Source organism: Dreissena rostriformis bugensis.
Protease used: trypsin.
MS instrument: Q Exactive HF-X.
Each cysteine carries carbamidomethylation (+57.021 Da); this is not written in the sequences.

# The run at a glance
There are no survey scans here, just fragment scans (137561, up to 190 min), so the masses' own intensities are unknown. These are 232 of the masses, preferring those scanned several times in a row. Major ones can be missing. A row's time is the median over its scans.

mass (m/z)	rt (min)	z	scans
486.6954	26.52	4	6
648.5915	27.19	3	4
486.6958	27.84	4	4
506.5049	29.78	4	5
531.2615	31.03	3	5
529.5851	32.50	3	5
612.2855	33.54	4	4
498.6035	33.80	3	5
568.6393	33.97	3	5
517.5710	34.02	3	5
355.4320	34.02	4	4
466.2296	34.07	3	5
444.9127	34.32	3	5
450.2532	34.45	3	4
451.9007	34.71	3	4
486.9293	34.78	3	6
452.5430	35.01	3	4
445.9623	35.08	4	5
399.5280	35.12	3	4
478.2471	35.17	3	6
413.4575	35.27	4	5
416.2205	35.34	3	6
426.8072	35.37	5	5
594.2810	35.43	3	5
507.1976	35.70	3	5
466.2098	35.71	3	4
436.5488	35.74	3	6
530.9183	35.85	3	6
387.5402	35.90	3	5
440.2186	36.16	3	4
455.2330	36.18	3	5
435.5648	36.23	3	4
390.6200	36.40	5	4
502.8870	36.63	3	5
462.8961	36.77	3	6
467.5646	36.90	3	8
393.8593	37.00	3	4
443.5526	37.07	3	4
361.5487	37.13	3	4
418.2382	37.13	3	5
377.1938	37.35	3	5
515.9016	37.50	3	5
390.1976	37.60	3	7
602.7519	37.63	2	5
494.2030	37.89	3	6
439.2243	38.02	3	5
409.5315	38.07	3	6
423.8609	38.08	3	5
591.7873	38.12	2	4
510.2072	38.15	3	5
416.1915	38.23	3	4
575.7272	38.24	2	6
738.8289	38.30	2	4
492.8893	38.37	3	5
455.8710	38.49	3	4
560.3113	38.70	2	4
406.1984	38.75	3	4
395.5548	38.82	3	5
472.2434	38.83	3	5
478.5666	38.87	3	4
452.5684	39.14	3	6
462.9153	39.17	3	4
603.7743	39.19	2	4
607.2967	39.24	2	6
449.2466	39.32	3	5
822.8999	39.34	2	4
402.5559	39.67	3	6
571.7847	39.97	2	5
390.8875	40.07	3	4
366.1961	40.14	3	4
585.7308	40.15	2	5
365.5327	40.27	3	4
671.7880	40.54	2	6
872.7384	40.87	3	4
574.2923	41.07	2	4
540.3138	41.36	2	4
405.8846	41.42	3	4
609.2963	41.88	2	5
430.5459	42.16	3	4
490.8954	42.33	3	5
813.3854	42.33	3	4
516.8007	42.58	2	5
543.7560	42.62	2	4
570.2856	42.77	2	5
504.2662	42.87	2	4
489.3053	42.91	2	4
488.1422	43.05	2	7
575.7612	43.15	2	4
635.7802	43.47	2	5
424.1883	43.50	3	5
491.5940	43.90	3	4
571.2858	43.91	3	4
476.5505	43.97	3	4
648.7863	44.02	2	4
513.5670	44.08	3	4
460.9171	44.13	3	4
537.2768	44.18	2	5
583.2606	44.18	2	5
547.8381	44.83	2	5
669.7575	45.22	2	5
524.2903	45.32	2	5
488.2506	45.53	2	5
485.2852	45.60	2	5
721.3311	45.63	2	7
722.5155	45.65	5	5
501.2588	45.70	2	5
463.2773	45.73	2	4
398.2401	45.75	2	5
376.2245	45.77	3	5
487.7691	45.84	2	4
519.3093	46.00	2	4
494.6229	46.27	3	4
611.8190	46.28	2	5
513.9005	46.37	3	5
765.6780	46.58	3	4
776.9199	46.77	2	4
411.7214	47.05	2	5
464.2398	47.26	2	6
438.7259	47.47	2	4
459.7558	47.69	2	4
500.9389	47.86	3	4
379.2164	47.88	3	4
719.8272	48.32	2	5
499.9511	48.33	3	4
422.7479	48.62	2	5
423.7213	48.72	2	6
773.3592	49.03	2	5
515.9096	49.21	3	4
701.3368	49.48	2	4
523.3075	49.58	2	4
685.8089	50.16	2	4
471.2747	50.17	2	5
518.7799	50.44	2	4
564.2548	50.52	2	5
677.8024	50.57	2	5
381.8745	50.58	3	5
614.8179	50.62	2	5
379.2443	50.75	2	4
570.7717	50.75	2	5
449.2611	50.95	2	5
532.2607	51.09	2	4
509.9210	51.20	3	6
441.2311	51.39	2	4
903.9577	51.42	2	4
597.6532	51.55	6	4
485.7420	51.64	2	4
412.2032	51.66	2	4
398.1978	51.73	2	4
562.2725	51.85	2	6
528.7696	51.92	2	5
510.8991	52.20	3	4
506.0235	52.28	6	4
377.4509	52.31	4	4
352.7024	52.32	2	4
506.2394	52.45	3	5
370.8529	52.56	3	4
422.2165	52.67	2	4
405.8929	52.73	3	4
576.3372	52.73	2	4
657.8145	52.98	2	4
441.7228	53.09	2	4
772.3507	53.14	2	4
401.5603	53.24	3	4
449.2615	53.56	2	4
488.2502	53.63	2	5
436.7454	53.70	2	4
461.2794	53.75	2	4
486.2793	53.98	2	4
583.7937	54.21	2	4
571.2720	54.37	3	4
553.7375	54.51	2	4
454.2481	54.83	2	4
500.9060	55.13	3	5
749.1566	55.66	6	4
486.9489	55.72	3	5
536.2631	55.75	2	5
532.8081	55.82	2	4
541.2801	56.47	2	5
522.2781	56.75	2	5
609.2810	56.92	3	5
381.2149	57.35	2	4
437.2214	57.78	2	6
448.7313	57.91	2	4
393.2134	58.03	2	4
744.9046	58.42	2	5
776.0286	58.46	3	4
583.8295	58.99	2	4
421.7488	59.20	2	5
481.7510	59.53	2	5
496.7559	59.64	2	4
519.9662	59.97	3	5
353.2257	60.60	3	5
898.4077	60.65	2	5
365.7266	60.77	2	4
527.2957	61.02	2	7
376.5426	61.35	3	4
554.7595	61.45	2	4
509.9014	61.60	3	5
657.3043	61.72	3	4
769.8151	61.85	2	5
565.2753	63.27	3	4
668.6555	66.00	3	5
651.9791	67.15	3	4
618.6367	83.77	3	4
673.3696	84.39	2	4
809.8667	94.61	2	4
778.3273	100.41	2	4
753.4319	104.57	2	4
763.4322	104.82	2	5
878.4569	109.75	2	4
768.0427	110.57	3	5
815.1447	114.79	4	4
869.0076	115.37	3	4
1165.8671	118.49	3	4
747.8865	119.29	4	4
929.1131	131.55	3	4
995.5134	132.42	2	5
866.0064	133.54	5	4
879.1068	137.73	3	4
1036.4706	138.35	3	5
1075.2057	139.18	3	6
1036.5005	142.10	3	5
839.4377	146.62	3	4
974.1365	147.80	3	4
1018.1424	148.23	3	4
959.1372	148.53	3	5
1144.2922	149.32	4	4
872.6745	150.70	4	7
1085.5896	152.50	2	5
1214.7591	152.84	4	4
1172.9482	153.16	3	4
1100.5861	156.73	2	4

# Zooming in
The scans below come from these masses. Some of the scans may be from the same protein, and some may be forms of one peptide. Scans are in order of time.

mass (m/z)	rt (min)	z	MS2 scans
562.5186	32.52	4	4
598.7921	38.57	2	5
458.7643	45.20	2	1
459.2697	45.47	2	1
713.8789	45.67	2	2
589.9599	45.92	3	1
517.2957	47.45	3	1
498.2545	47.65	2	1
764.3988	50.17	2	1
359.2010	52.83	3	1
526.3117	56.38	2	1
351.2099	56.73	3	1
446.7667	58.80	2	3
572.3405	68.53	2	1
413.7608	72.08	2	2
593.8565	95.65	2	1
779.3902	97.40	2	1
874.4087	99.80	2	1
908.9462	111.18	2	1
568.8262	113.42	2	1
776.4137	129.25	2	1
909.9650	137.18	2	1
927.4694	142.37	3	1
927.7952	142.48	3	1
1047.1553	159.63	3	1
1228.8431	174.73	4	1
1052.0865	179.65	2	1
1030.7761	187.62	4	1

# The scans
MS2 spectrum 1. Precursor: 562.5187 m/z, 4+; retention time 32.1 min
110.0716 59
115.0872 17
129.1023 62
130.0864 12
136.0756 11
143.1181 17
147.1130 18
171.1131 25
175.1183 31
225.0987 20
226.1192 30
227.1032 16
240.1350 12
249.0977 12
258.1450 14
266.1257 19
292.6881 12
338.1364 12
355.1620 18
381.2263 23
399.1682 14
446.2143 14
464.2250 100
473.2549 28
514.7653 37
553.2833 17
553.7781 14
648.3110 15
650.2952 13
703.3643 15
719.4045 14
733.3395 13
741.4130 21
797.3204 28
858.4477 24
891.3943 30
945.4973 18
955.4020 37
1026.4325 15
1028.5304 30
Peak identities: none
Plausible peptides: no reliable match

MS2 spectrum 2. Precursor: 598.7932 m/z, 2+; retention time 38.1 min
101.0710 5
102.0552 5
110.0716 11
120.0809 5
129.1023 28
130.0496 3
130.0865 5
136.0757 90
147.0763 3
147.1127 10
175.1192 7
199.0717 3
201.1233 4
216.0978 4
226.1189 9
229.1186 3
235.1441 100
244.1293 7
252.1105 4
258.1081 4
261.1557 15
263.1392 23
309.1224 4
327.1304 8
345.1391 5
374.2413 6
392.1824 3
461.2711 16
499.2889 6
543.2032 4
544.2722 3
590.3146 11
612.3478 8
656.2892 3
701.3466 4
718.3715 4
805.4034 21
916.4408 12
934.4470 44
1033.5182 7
Peak identities: 147.1127 y1 | 261.1557 y2 | 374.2413 y3 | 461.2711 y4 | 590.3146 y5 | 718.3715 y6 | 805.4034 y7 | 934.4470 y8 | 1033.5182 y9 | 263.1392 b2 | 392.1824 b3 | 129.1023 y1-18 | 130.0865 y1-17 | 244.1293 y2-17 | 701.3466 y6-17 | 916.4408 y8-18 | 235.1441 a2 | 201.1233 SL internal | 216.0978 SQ internal | 229.1186 VE internal | 258.1081 QE internal | 327.1304 ESQ-18 internal | 345.1391 ESQ internal | 101.0710 Imm-Q | 102.0552 Imm-E | 136.0757 Imm-Y
Plausible peptides: {"YVESQESLNK": "very high"}

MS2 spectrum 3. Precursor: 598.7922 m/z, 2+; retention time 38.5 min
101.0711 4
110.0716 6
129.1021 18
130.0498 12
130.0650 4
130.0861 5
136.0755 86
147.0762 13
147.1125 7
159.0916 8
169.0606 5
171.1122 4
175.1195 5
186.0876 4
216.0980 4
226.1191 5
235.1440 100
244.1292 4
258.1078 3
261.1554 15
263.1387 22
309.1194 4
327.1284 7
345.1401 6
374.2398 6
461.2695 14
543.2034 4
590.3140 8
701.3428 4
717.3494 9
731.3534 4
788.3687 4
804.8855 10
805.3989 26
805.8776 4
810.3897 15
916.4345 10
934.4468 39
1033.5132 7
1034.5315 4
The same precursor as scan 2 and at about the same time. The peaks in common include scan 2's y1, y2, y3, y4, y5, y7, y8 and y9.
Peak identities: 147.1125 y1 | 261.1554 y2 | 374.2398 y3 | 461.2695 y4 | 590.3140 y5 | 805.3989 y7 | 934.4468 y8 | 1033.5132 y9 | 263.1387 b2 | 129.1021 y1-18 | 130.0861 y1-17 | 244.1292 y2-17 | 701.3428 y6-17 | 916.4345 y8-18 | 235.1440 a2 | 216.0980 SQ internal | 258.1078 QE internal | 327.1284 ESQ-18 internal | 345.1401 ESQ internal | 101.0711 Imm-Q | 136.0755 Imm-Y
Plausible peptides: {"YVESQESLNK": "very high"}

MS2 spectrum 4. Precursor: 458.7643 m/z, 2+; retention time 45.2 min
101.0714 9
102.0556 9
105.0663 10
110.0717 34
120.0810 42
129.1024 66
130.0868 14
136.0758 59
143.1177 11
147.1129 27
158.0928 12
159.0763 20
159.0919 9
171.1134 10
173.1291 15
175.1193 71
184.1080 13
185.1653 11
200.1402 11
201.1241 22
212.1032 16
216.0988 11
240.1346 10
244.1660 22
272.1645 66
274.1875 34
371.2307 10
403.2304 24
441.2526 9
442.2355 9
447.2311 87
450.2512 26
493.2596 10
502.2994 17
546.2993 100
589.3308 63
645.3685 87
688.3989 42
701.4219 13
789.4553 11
Peak identities: 175.1193 y1 | 447.2311 y5 | 546.2993 y6 | 645.3685 y7 | 159.0763 b2 | 371.2307 b4 | 158.0928 y1-17 | 244.1660 a3 | 450.2512 parent-17(2+) | 143.1177 GI-28 internal | 171.1134 GI internal | 216.0988 AGS internal
Plausible peptides: {"TGIVVGAGSR": "very high"}

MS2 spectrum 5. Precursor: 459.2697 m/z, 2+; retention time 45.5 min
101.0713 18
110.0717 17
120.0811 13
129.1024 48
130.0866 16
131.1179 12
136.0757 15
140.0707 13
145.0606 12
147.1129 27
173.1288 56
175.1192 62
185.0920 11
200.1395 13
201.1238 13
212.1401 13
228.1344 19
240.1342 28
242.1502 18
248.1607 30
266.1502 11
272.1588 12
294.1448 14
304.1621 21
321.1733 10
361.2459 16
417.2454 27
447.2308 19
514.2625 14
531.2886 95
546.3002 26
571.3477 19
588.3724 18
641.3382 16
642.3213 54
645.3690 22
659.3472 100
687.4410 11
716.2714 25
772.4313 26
Peak identities: 147.1129 y1 | 248.1607 y2 | 361.2459 y3 | 588.3724 y5 | 687.4410 y6 | 129.1024 y1-18 | 130.0866 y1-17 | 571.3477 y5-17 | 101.0713 Imm-Q
Plausible peptides: {"ETVQVITK": "high"}

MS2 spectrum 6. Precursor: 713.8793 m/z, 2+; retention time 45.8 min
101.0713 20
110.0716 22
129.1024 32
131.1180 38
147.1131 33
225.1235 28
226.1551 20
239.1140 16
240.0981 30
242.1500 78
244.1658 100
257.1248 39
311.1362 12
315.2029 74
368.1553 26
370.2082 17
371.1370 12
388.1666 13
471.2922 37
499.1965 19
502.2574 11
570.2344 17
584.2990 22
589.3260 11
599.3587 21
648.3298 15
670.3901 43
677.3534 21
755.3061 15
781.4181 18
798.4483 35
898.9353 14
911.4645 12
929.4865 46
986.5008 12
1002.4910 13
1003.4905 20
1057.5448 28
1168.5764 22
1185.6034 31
Peak identities: 147.1131 y1 | 244.1658 y2 | 315.2029 y3 | 471.2922 y5 | 670.3901 y7 | 798.4483 y8 | 929.4865 y9 | 1057.5448 y10 | 1185.6034 y11 | 242.1500 b2 | 370.2082 b3 | 129.1024 y1-18 | 226.1551 y2-18 | 781.4181 y8-17 | 1168.5764 y11-17 | 225.1235 b2-17 | 257.1248 QQ internal | 388.1666 QQM internal | 101.0713 Imm-Q
Plausible peptides: {"IQQQMQAQGVAPK": "very high"}

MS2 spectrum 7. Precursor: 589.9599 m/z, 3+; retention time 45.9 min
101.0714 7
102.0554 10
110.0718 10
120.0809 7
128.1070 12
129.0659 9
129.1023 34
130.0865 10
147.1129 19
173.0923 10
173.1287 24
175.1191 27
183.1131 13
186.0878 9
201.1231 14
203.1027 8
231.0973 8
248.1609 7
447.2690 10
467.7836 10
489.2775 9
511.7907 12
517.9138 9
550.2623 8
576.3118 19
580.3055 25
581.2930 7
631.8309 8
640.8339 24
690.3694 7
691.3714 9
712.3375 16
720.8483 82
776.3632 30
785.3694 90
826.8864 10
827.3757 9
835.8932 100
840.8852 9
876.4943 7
Peak identities: 147.1129 y1 | 186.0878 b2 | 129.1023 y1-18 | 130.0865 y1-17 | 581.2930 b7-18 | 101.0714 Imm-Q | 102.0554 Imm-E | 110.0718 Imm-H
Plausible peptides: {"GQSGVIGGSGEGVNAHDVK": "low", "TVILQTEDMKTNMDK as its M+1 isotope": "very low"}
More than one peptide fits the precursor and some of the fragments.

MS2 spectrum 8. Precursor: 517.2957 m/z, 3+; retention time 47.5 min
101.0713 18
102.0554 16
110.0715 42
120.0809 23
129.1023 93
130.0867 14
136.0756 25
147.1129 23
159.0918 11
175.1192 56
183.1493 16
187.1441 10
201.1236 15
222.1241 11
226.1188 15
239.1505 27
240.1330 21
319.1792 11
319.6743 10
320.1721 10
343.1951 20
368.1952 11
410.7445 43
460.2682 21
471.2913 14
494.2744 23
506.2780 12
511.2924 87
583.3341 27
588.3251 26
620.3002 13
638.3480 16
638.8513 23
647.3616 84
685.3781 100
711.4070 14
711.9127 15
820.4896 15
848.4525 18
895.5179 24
Peak identities: 175.1192 y1 | 460.2682 y3 | 588.3251 y4 | 685.3781 y5 | 343.1951 y5(2+) | 895.5179 y7 | 583.3341 y9(2+) | 647.3616 y10(2+) | 711.4070 y11(2+) | 638.8513 b10(2+) | 222.1241 y3-17(2+) | 239.1505 b2-18 | 240.1330 b2-17 | 120.0809 b2-18(2+) | 368.1952 b3-17 | 319.1792 b5-18(2+) | 319.6743 b5-17(2+) | 101.0713 a1 | 511.2924 parent-18(3+) | 226.1188 PQ internal | 159.0918 Imm-W | 711.9127 y11(2+)+i
Plausible peptides: {"QKQNRPIPQWVR": "very high"}

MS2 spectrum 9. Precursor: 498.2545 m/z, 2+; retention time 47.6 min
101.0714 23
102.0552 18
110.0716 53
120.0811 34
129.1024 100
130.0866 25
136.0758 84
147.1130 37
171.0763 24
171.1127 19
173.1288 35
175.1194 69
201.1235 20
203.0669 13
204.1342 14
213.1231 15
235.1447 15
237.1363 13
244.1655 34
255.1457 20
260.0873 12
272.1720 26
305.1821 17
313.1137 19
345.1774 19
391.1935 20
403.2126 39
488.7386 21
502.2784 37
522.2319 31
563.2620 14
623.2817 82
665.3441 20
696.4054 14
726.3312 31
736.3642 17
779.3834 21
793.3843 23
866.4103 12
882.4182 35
Peak identities: 147.1130 y1 | 204.1342 y2 | 305.1821 y3 | 563.2620 y5 | 726.3312 y6 | 882.4182 y8 | 171.1127 b2 | 129.1024 y1-18 | 130.0866 y1-17 | 102.0552 Imm-E | 136.0758 Imm-Y
Plausible peptides: {"IGVYEETGK": "very high"}
Probable co-eluting peptide: QSNYVMPR, charge 2, m/z 497.74; its peaks: 175.1194 y1 | 272.1720 y2 | 403.2126 y3 | 502.2784 y4 | 665.3441 y5 | 779.3834 y6

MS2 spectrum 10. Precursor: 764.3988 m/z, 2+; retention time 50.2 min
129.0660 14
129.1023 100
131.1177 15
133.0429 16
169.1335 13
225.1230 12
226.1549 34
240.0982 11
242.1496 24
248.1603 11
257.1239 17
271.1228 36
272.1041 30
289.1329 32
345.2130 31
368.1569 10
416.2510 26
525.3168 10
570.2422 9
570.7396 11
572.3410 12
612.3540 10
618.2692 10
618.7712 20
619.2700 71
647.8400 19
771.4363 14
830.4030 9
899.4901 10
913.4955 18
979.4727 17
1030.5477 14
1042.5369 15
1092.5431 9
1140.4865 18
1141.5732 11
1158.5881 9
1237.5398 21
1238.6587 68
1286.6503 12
Relative to scan 6, this peptide measures about 101.04 Da heavier. The peaks in common include that scan's b2. Moved by the same mass: that scan's y2 to 345.2130 (y3 here), y3 to 416.2510 (y4 here), y5 to 572.3410 (y6 here), y7 to 771.4363 (y8 here), y8 to 899.4901 (y9 here).
Peak identities: 248.1603 y2 | 345.2130 y3 | 416.2510 y4 | 572.3410 y6 | 771.4363 y8 | 899.4901 y9 | 1158.5881 y11 | 1286.6503 y12 | 242.1496 b2 | 1141.5732 y11-17 | 225.1230 b2-17 | 257.1239 AQG internal
Plausible peptides: {"IQQQMQAQGVAPKT": "very high"}

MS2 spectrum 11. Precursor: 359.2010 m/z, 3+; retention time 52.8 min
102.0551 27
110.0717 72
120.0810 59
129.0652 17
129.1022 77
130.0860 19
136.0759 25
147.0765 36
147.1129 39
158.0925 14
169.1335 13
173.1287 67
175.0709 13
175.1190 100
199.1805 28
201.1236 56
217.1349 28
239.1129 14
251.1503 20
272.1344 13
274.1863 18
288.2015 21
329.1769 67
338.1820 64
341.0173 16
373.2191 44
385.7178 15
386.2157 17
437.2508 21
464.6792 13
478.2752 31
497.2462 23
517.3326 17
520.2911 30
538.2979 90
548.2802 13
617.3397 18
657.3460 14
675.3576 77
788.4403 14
Peak identities: 175.1190 y1 | 274.1863 y2 | 437.2508 y3 | 675.3576 y5 | 338.1820 y5(2+) | 788.4403 y6 | 175.0709 b2 | 538.2979 b5 | 158.0925 y1-17 | 657.3460 y5-18 | 329.1769 y5-18(2+) | 385.7178 y6-18(2+) | 520.2911 b5-18 | 147.0765 a2 | 173.1287 SL-28 internal | 201.1236 SL internal | 239.1129 HT internal | 251.1503 IH internal | 110.0717 Imm-H | 136.0759 Imm-Y
Plausible peptides: {"SSLIHTYVR": "very high"}

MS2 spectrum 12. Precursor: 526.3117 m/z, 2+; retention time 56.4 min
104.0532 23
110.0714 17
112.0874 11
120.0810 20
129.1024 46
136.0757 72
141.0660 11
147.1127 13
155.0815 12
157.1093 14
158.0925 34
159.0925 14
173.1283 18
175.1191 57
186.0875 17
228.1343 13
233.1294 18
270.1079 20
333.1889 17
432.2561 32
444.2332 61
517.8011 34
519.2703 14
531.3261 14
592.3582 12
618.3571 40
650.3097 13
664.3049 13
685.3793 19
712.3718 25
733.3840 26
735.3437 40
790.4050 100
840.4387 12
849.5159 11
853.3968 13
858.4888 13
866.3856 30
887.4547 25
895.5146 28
Compared with scan 8, this peptide measures about 498.26 Da lighter. Recurring here: that scan's y1, y5 and y7.
Peak identities: 175.1191 y1 | 685.3793 y5 | 895.5146 y7 | 592.3582 b5 | 157.1093 y1-18 | 158.0925 y1-17 | 517.8011 parent-17(2+) | 112.0874 Imm-R-17 | 159.0925 Imm-W
Plausible peptides: {"RPIPQWVR": "very high"}

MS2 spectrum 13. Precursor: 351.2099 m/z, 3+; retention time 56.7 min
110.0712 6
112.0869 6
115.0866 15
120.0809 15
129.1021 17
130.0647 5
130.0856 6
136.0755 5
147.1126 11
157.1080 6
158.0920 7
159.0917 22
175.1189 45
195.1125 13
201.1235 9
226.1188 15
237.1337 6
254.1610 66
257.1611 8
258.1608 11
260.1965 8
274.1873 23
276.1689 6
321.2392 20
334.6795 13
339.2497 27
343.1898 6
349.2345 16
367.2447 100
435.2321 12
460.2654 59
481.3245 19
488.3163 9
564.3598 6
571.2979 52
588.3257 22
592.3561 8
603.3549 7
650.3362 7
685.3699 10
Compared with scan 8, the neutral mass is about 498.26 Da lighter. Shared peaks include scan 8's y1, y3, y4 and y5(2+).
Peak identities: 175.1189 y1 | 274.1873 y2 | 460.2654 y3 | 588.3257 y4 | 343.1898 y5(2+) | 254.1610 b2 | 367.2447 b3 | 592.3561 b5 | 157.1080 y1-18 | 158.0920 y1-17 | 257.1611 y2-17 | 571.2979 y4-17 | 334.6795 y5-17(2+) | 237.1337 b2-17 | 349.2345 b3-18 | 339.2497 a3 | 564.3598 a5 | 226.1188 PQ internal | 112.0869 Imm-R-17 | 159.0917 Imm-W
Plausible peptides: {"RPIPQWVR": "very high"}

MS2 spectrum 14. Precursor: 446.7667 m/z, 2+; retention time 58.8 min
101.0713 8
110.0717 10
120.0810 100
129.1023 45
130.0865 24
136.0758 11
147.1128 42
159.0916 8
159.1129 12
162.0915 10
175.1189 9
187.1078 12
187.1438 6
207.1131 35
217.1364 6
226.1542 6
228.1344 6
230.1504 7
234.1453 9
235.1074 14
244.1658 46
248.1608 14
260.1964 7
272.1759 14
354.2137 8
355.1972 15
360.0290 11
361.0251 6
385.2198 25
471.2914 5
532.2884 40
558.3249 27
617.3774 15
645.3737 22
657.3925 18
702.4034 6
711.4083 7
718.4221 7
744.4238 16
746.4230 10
Peak identities: 147.1128 y1 | 248.1608 y2 | 385.2198 b3 | 532.2884 b4 | 645.3737 b5 | 746.4230 b6 | 129.1023 y1-18 | 130.0865 y1-17 | 230.1504 y2-18 | 617.3774 a5 | 718.4221 a6 | 120.0810 Imm-F
Plausible peptides: {"RIDFLTK": "moderate"}

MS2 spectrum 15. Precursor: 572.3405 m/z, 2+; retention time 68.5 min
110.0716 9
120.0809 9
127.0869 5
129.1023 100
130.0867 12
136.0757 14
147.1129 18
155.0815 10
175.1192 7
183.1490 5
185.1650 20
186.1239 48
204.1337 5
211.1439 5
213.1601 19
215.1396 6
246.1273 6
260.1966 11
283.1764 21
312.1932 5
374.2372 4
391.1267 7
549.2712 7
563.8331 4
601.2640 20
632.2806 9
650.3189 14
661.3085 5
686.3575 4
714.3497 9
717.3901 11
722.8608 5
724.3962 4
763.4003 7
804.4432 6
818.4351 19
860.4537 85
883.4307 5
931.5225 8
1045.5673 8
Peak identities: 147.1129 y1 | 204.1337 y2 | 374.2372 y4 | 717.3901 y8 | 818.4351 y9 | 931.5225 y10 | 213.1601 b2 | 129.1023 y1-18 | 130.0867 y1-17 | 186.1239 y2-18 | 185.1650 a2 | 563.8331 parent-17(2+)
Plausible peptides: {"VLITGANTGIGK": "very high"}

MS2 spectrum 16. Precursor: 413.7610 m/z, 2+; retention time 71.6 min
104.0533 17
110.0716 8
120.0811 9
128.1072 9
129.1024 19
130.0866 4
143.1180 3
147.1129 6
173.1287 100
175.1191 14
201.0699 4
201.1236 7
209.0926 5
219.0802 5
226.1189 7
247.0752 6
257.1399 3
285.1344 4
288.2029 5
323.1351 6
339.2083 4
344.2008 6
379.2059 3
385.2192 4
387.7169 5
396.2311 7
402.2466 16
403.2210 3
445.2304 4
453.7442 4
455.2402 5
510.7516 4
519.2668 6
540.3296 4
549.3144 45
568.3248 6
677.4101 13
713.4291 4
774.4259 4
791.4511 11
Peak identities: 175.1191 y1 | 288.2029 y2 | 713.4291 y6 | 201.1236 b2 | 173.1287 a2
Plausible peptides: {"LSQPLLR": "low"}

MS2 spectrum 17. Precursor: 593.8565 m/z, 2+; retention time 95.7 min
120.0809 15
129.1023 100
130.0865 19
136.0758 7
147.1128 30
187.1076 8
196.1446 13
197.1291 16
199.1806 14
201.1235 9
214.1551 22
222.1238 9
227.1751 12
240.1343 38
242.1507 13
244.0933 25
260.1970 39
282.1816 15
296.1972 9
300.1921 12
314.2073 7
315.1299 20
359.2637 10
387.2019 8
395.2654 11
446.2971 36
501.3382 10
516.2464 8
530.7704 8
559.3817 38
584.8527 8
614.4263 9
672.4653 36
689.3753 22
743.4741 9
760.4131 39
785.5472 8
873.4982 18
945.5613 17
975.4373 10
Peak identities: 147.1128 y1 | 260.1970 y2 | 501.3382 y4 | 614.4263 y5 | 743.4741 y6 | 945.5613 y8 | 242.1507 b2 | 129.1023 y1-18 | 130.0865 y1-17 | 214.1551 a2 | 584.8527 parent-18(2+)
Plausible peptides: {"QITTEILQLK": "very high"}

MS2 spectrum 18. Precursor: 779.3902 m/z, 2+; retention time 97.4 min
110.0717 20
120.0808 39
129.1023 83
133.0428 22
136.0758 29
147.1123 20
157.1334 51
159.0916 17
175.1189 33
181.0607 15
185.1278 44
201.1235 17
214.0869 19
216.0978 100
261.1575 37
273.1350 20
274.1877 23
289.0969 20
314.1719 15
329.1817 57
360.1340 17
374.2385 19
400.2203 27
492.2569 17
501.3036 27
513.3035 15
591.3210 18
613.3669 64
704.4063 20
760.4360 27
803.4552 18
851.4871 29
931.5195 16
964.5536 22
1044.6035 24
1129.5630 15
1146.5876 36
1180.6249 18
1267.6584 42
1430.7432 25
Peak identities: none
Plausible peptides: unidentified

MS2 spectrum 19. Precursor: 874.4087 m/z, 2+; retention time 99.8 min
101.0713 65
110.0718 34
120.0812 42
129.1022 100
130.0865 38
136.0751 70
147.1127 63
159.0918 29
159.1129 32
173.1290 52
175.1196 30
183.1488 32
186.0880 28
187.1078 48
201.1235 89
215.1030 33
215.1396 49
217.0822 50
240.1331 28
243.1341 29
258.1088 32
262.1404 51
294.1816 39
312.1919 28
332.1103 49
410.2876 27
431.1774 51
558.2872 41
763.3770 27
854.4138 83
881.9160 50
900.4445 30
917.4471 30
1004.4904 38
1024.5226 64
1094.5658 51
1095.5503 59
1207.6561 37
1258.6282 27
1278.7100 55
Peak identities: 147.1127 y1 | 294.1816 y2 | 854.4138 y8 | 1024.5226 y10 | 1095.5503 y11 | 1258.6282 y12 | 129.1022 y1-18 | 130.0865 y1-17 | 101.0713 Imm-Q | 120.0812 Imm-F | 136.0751 Imm-Y
Plausible peptides: {"MTQEYAGIGGNANFFK": "high"}

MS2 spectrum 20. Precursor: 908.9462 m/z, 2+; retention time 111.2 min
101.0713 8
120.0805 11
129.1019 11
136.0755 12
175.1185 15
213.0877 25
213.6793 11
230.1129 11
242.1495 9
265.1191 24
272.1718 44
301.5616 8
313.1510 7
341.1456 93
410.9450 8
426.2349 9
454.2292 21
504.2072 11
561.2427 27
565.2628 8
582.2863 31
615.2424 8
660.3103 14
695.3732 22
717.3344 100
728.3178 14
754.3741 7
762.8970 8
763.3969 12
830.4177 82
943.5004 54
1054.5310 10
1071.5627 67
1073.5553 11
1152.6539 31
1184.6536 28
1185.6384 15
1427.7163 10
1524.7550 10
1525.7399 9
Peak identities: 175.1185 y1 | 272.1718 y2 | 561.2427 y4 | 660.3103 y5 | 717.3344 y6 | 830.4177 y7 | 943.5004 y8 | 1071.5627 y9 | 1184.6536 y10 | 1427.7163 y12 | 762.8970 y13(2+) | 1054.5310 y9-17 | 754.3741 y13-17(2+) | 615.2424 b5-18 | 728.3178 b6-18 | 265.1191 a2 | 213.0877 PD internal | 242.1495 QL internal | 341.1456 PDQ internal | 454.2292 PDQL internal | 504.2072 YPDQ internal | 582.2863 PDQLQ internal | 695.3732 PDQLQI internal | 101.0713 Imm-Q | 136.0755 Imm-Y | 763.3969 y13(2+)+i
Plausible peptides: {"EYPDQLQIIGVCEPR": "very high"}

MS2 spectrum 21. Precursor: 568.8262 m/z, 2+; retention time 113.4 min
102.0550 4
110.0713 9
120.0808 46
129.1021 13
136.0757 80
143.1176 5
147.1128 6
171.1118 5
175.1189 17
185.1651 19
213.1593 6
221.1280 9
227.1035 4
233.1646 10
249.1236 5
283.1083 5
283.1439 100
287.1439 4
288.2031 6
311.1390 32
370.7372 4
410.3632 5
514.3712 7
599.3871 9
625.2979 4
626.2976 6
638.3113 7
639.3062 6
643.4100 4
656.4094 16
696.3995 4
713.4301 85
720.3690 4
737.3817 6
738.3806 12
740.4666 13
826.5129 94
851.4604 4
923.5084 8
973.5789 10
Peak identities: 175.1189 y1 | 288.2031 y2 | 599.3871 y5 | 656.4094 y6 | 713.4301 y7 | 826.5129 y8 | 973.5789 y9 | 311.1390 b2 | 696.3995 y7-17 | 283.1439 a2 | 143.1176 LG-28 internal | 171.1118 LG internal | 120.0808 Imm-F | 136.0757 Imm-Y
Plausible peptides: {"YFLGGPLTLR": "very high"}

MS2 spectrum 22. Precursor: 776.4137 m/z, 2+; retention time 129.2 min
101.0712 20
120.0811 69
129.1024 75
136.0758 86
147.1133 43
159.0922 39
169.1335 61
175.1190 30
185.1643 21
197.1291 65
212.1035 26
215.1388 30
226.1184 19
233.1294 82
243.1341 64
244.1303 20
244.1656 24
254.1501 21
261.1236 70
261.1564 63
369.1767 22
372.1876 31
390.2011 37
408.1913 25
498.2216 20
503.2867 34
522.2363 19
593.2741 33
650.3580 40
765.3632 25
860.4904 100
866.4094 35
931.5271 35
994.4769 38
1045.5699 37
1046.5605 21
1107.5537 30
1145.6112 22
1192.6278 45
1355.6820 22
Peak identities: 147.1133 y1 | 261.1564 y2 | 390.2011 y3 | 503.2867 y4 | 650.3580 y5 | 860.4904 y7 | 931.5271 y8 | 1045.5699 y9 | 197.1291 b2 | 129.1024 y1-18 | 244.1303 y2-17 | 372.1876 y3-18 | 1145.6112 b10-17 | 169.1335 a2 | 215.1388 LE-28 internal | 233.1294 PY-28 internal | 243.1341 LE internal | 261.1236 PY internal | 408.1913 PYF internal | 522.2363 PYFN internal | 593.2741 PYFNA internal | 120.0811 Imm-F | 136.0758 Imm-Y
Plausible peptides: {"VPYFNAPIFLENK": "very high"}

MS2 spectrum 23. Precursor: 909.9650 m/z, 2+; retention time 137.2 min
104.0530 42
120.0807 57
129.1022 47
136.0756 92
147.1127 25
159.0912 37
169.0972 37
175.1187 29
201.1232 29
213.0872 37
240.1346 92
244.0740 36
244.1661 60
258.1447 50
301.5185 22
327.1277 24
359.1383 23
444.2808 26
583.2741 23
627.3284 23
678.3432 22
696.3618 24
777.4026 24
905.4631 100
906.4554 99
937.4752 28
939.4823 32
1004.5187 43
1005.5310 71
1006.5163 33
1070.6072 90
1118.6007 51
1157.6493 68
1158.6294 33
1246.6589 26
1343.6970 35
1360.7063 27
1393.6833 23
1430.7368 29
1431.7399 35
Peak identities: none
Plausible peptides: no reliable match

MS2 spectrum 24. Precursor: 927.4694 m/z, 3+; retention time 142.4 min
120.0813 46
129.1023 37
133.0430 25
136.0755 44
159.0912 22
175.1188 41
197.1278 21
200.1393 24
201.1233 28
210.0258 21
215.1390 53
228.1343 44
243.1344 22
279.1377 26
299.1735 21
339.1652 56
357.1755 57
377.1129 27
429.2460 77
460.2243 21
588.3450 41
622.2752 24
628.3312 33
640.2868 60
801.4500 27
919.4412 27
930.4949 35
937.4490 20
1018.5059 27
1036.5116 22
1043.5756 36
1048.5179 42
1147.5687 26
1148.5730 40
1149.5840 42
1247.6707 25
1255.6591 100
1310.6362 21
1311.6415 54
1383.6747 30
Peak identities: 175.1188 y1 | 588.3450 y5 | 801.4500 y7 | 930.4949 y8 | 1043.5756 y9 | 1255.6591 y11 | 628.3312 y11(2+) | 1310.6362 y23(2+) | 1148.5730 y20-17(2+) | 339.1652 IEN-18 internal | 357.1755 IEN internal | 377.1129 CDT internal | 133.0430 Imm-C(cam) | 159.0912 Imm-W
Plausible peptides: {"TGHIGWPVSVICDTPDIENVTQALR as its M+2 isotope": "high"}

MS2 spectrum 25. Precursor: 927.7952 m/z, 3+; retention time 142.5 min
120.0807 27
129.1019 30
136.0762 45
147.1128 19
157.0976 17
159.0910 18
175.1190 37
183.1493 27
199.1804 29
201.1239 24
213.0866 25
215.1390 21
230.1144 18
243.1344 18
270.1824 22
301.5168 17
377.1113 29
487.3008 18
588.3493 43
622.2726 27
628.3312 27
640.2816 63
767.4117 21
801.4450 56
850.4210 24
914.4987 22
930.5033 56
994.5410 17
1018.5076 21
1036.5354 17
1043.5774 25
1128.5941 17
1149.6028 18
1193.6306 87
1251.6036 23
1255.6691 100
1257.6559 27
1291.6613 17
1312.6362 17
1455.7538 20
Peak identities: 175.1190 y1 | 487.3008 y4 | 588.3493 y5 | 801.4450 y7 | 930.5033 y8 | 1043.5774 y9 | 1255.6691 y11 | 628.3312 y11(2+) | 377.1113 CDT internal | 159.0910 Imm-W
Plausible peptides: {"TGHIGWPVSVICDTPDIENVTQALR as its M+3 isotope": "high"}

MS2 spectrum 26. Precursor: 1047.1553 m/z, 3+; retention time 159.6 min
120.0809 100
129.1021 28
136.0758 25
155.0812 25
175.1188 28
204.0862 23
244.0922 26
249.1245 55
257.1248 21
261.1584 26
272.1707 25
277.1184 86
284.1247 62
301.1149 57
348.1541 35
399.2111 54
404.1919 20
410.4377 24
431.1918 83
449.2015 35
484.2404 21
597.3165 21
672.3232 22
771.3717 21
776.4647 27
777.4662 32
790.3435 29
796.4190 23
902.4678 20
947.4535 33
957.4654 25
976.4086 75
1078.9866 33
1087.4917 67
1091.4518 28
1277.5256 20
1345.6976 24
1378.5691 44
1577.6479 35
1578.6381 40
Peak identities: none
Plausible peptides: not identified

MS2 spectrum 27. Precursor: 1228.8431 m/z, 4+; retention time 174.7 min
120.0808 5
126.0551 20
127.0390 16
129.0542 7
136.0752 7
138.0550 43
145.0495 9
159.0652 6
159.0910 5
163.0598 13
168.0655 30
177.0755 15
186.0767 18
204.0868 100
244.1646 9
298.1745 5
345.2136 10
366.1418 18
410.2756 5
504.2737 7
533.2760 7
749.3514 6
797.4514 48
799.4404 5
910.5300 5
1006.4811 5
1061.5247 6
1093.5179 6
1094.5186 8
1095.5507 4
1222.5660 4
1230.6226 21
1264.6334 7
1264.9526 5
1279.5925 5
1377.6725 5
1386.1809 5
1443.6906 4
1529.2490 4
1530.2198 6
Peak identities: none
Plausible peptides: none found

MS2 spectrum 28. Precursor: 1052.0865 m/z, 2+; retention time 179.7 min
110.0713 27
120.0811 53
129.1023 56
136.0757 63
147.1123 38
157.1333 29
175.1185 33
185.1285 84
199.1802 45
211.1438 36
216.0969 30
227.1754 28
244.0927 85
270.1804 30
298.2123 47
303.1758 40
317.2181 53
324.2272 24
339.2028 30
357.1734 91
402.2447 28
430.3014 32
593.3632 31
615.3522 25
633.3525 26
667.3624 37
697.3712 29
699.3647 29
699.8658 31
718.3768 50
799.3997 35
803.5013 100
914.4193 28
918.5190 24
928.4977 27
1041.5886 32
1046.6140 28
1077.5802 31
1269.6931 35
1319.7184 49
Peak identities: none
Plausible peptides: unknown

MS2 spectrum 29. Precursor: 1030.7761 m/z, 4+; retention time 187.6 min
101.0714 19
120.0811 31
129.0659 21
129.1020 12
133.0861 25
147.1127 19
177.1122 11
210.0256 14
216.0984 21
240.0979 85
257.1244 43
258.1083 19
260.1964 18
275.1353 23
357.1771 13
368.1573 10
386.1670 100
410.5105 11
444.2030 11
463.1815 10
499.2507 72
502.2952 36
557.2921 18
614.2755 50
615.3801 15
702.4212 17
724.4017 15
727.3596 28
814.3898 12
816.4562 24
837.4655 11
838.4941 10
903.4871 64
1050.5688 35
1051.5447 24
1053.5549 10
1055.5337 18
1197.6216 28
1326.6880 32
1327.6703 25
Peak identities: 147.1127 y1 | 260.1964 y2 | 502.2952 y4 | 615.3801 y5 | 702.4212 y6 | 816.4562 y7 | 903.4871 y8 | 1197.6216 y10 | 258.1083 b2 | 386.1670 b3 | 499.2507 b4 | 614.2755 b5 | 727.3596 b6 | 814.3898 b7 | 1055.5337 b9 | 129.1020 y1-18 | 240.0979 b2-18 | 368.1573 b3-18 | 216.0984 SQ internal | 257.1244 QQ internal | 357.1771 QID internal | 463.1815 FGEE internal | 101.0714 Imm-Q | 120.0811 Imm-F
Plausible peptides: {"(ac)-SQQIDISQLPISQLNALAQQFGEEIEFFSNSLNQLK": "high"}

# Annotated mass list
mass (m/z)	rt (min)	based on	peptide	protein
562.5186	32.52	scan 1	unknown	-
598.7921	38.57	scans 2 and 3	YVESQESLNK	Prefoldin subunit 5 (A0A9D3YUQ7)
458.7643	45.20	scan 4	TGIVVGAGSR	Gfo/Idh/MocA family oxidoreductase (A0A9D4KP24)
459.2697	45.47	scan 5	ETVQVITK	-
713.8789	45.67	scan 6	IQQQMQAQGVAPK	Prefoldin subunit 5 (A0A9D3YUQ7)
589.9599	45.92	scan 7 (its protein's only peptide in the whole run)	GQSGVIGGSGEGVNAHDVK (uncertain)	Disease resistance R13L4/SHOC-2-like LRR domain-containing protein (A0A9D3Y5W8), if the peptide is right (rests on one peptide)
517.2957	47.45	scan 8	QKQNRPIPQWVR	Large ribosomal subunit protein eL39 (A0A9D4MYR6)
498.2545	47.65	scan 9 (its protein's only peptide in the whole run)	IGVYEETGK	Phosphoinositide phospholipase C (A0A9D4QVV1) (rests on one peptide)
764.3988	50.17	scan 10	IQQQMQAQGVAPKT	Prefoldin subunit 5 (A0A9D3YUQ7)
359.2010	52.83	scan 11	SSLIHTYVR	Bacterial surface antigen (D15) domain-containing protein (A0A9D4R916)
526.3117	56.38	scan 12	RPIPQWVR	Large ribosomal subunit protein eL39 (A0A9D4MYR6)
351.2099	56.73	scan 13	RPIPQWVR	Large ribosomal subunit protein eL39 (A0A9D4MYR6)
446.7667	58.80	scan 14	RIDFLTK (uncertain)	Prefoldin subunit 5 (A0A9D3YUQ7), if the peptide is right
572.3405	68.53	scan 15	VLITGANTGIGK	Uncharacterized protein (A0A9D4QTS6)
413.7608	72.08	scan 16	LSQPLLR (uncertain)	-
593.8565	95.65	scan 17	QITTEILQLK	Prefoldin subunit 5 (A0A9D3YUQ7)
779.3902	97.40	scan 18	unknown	-
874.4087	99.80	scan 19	MTQEYAGIGGNANFFK	Bacterial surface antigen (D15) domain-containing protein (A0A9D4R916)
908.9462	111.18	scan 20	EYPDQLQIIGVCEPR	Gfo/Idh/MocA family oxidoreductase (A0A9D4KP24)
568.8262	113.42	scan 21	YFLGGPLTLR	Bacterial surface antigen (D15) domain-containing protein (A0A9D4R916)
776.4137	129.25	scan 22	VPYFNAPIFLENK	H/ACA ribonucleoprotein complex subunit (A0A9D4MBB8)
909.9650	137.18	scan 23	unknown	-
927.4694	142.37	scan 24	TGHIGWPVSVICDTPDIENVTQALR as its M+2 isotope	Gfo/Idh/MocA family oxidoreductase (A0A9D4KP24)
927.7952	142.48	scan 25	TGHIGWPVSVICDTPDIENVTQALR as its M+3 isotope	Gfo/Idh/MocA family oxidoreductase (A0A9D4KP24)
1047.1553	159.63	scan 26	unknown	-
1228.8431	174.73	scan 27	unknown	-
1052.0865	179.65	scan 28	unknown	-
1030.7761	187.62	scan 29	(ac)-SQQIDISQLPISQLNALAQQFGEEIEFFSNSLNQLK	Prefoldin subunit 5 (A0A9D3YUQ7)

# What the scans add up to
- Scans 2, 3, 6, 10, 17 and 29: 5 peptides of Prefoldin subunit 5 (DPMN_080255, A0A9D3YUQ7, Dreissena polymorpha). These scans cover residues 2-37, 43-52 and 129-152 of its 152 residues. Scan 14 may belong here too.
- Scans 4, 20, 24 and 25: 3 peptides of Gfo/Idh/MocA family oxidoreductase (DPMN_116991, A0A9D4KP24, Dreissena polymorpha). These scans cover residues 13-22, 32-46 and 261-285 of its 340 residues.
- Scans 8, 12 and 13: 2 peptides of Large ribosomal subunit protein eL39 (DPMN_008962, A0A9D4MYR6, Dreissena polymorpha). These scans cover residues 17-28 of its 51 residues.
- Scans 11, 19 and 21: 3 peptides of Bacterial surface antigen (D15) domain-containing protein (DPMN_100312, A0A9D4R916, Dreissena polymorpha). These scans cover residues 234-242, 259-274 and 314-323 of its 449 residues.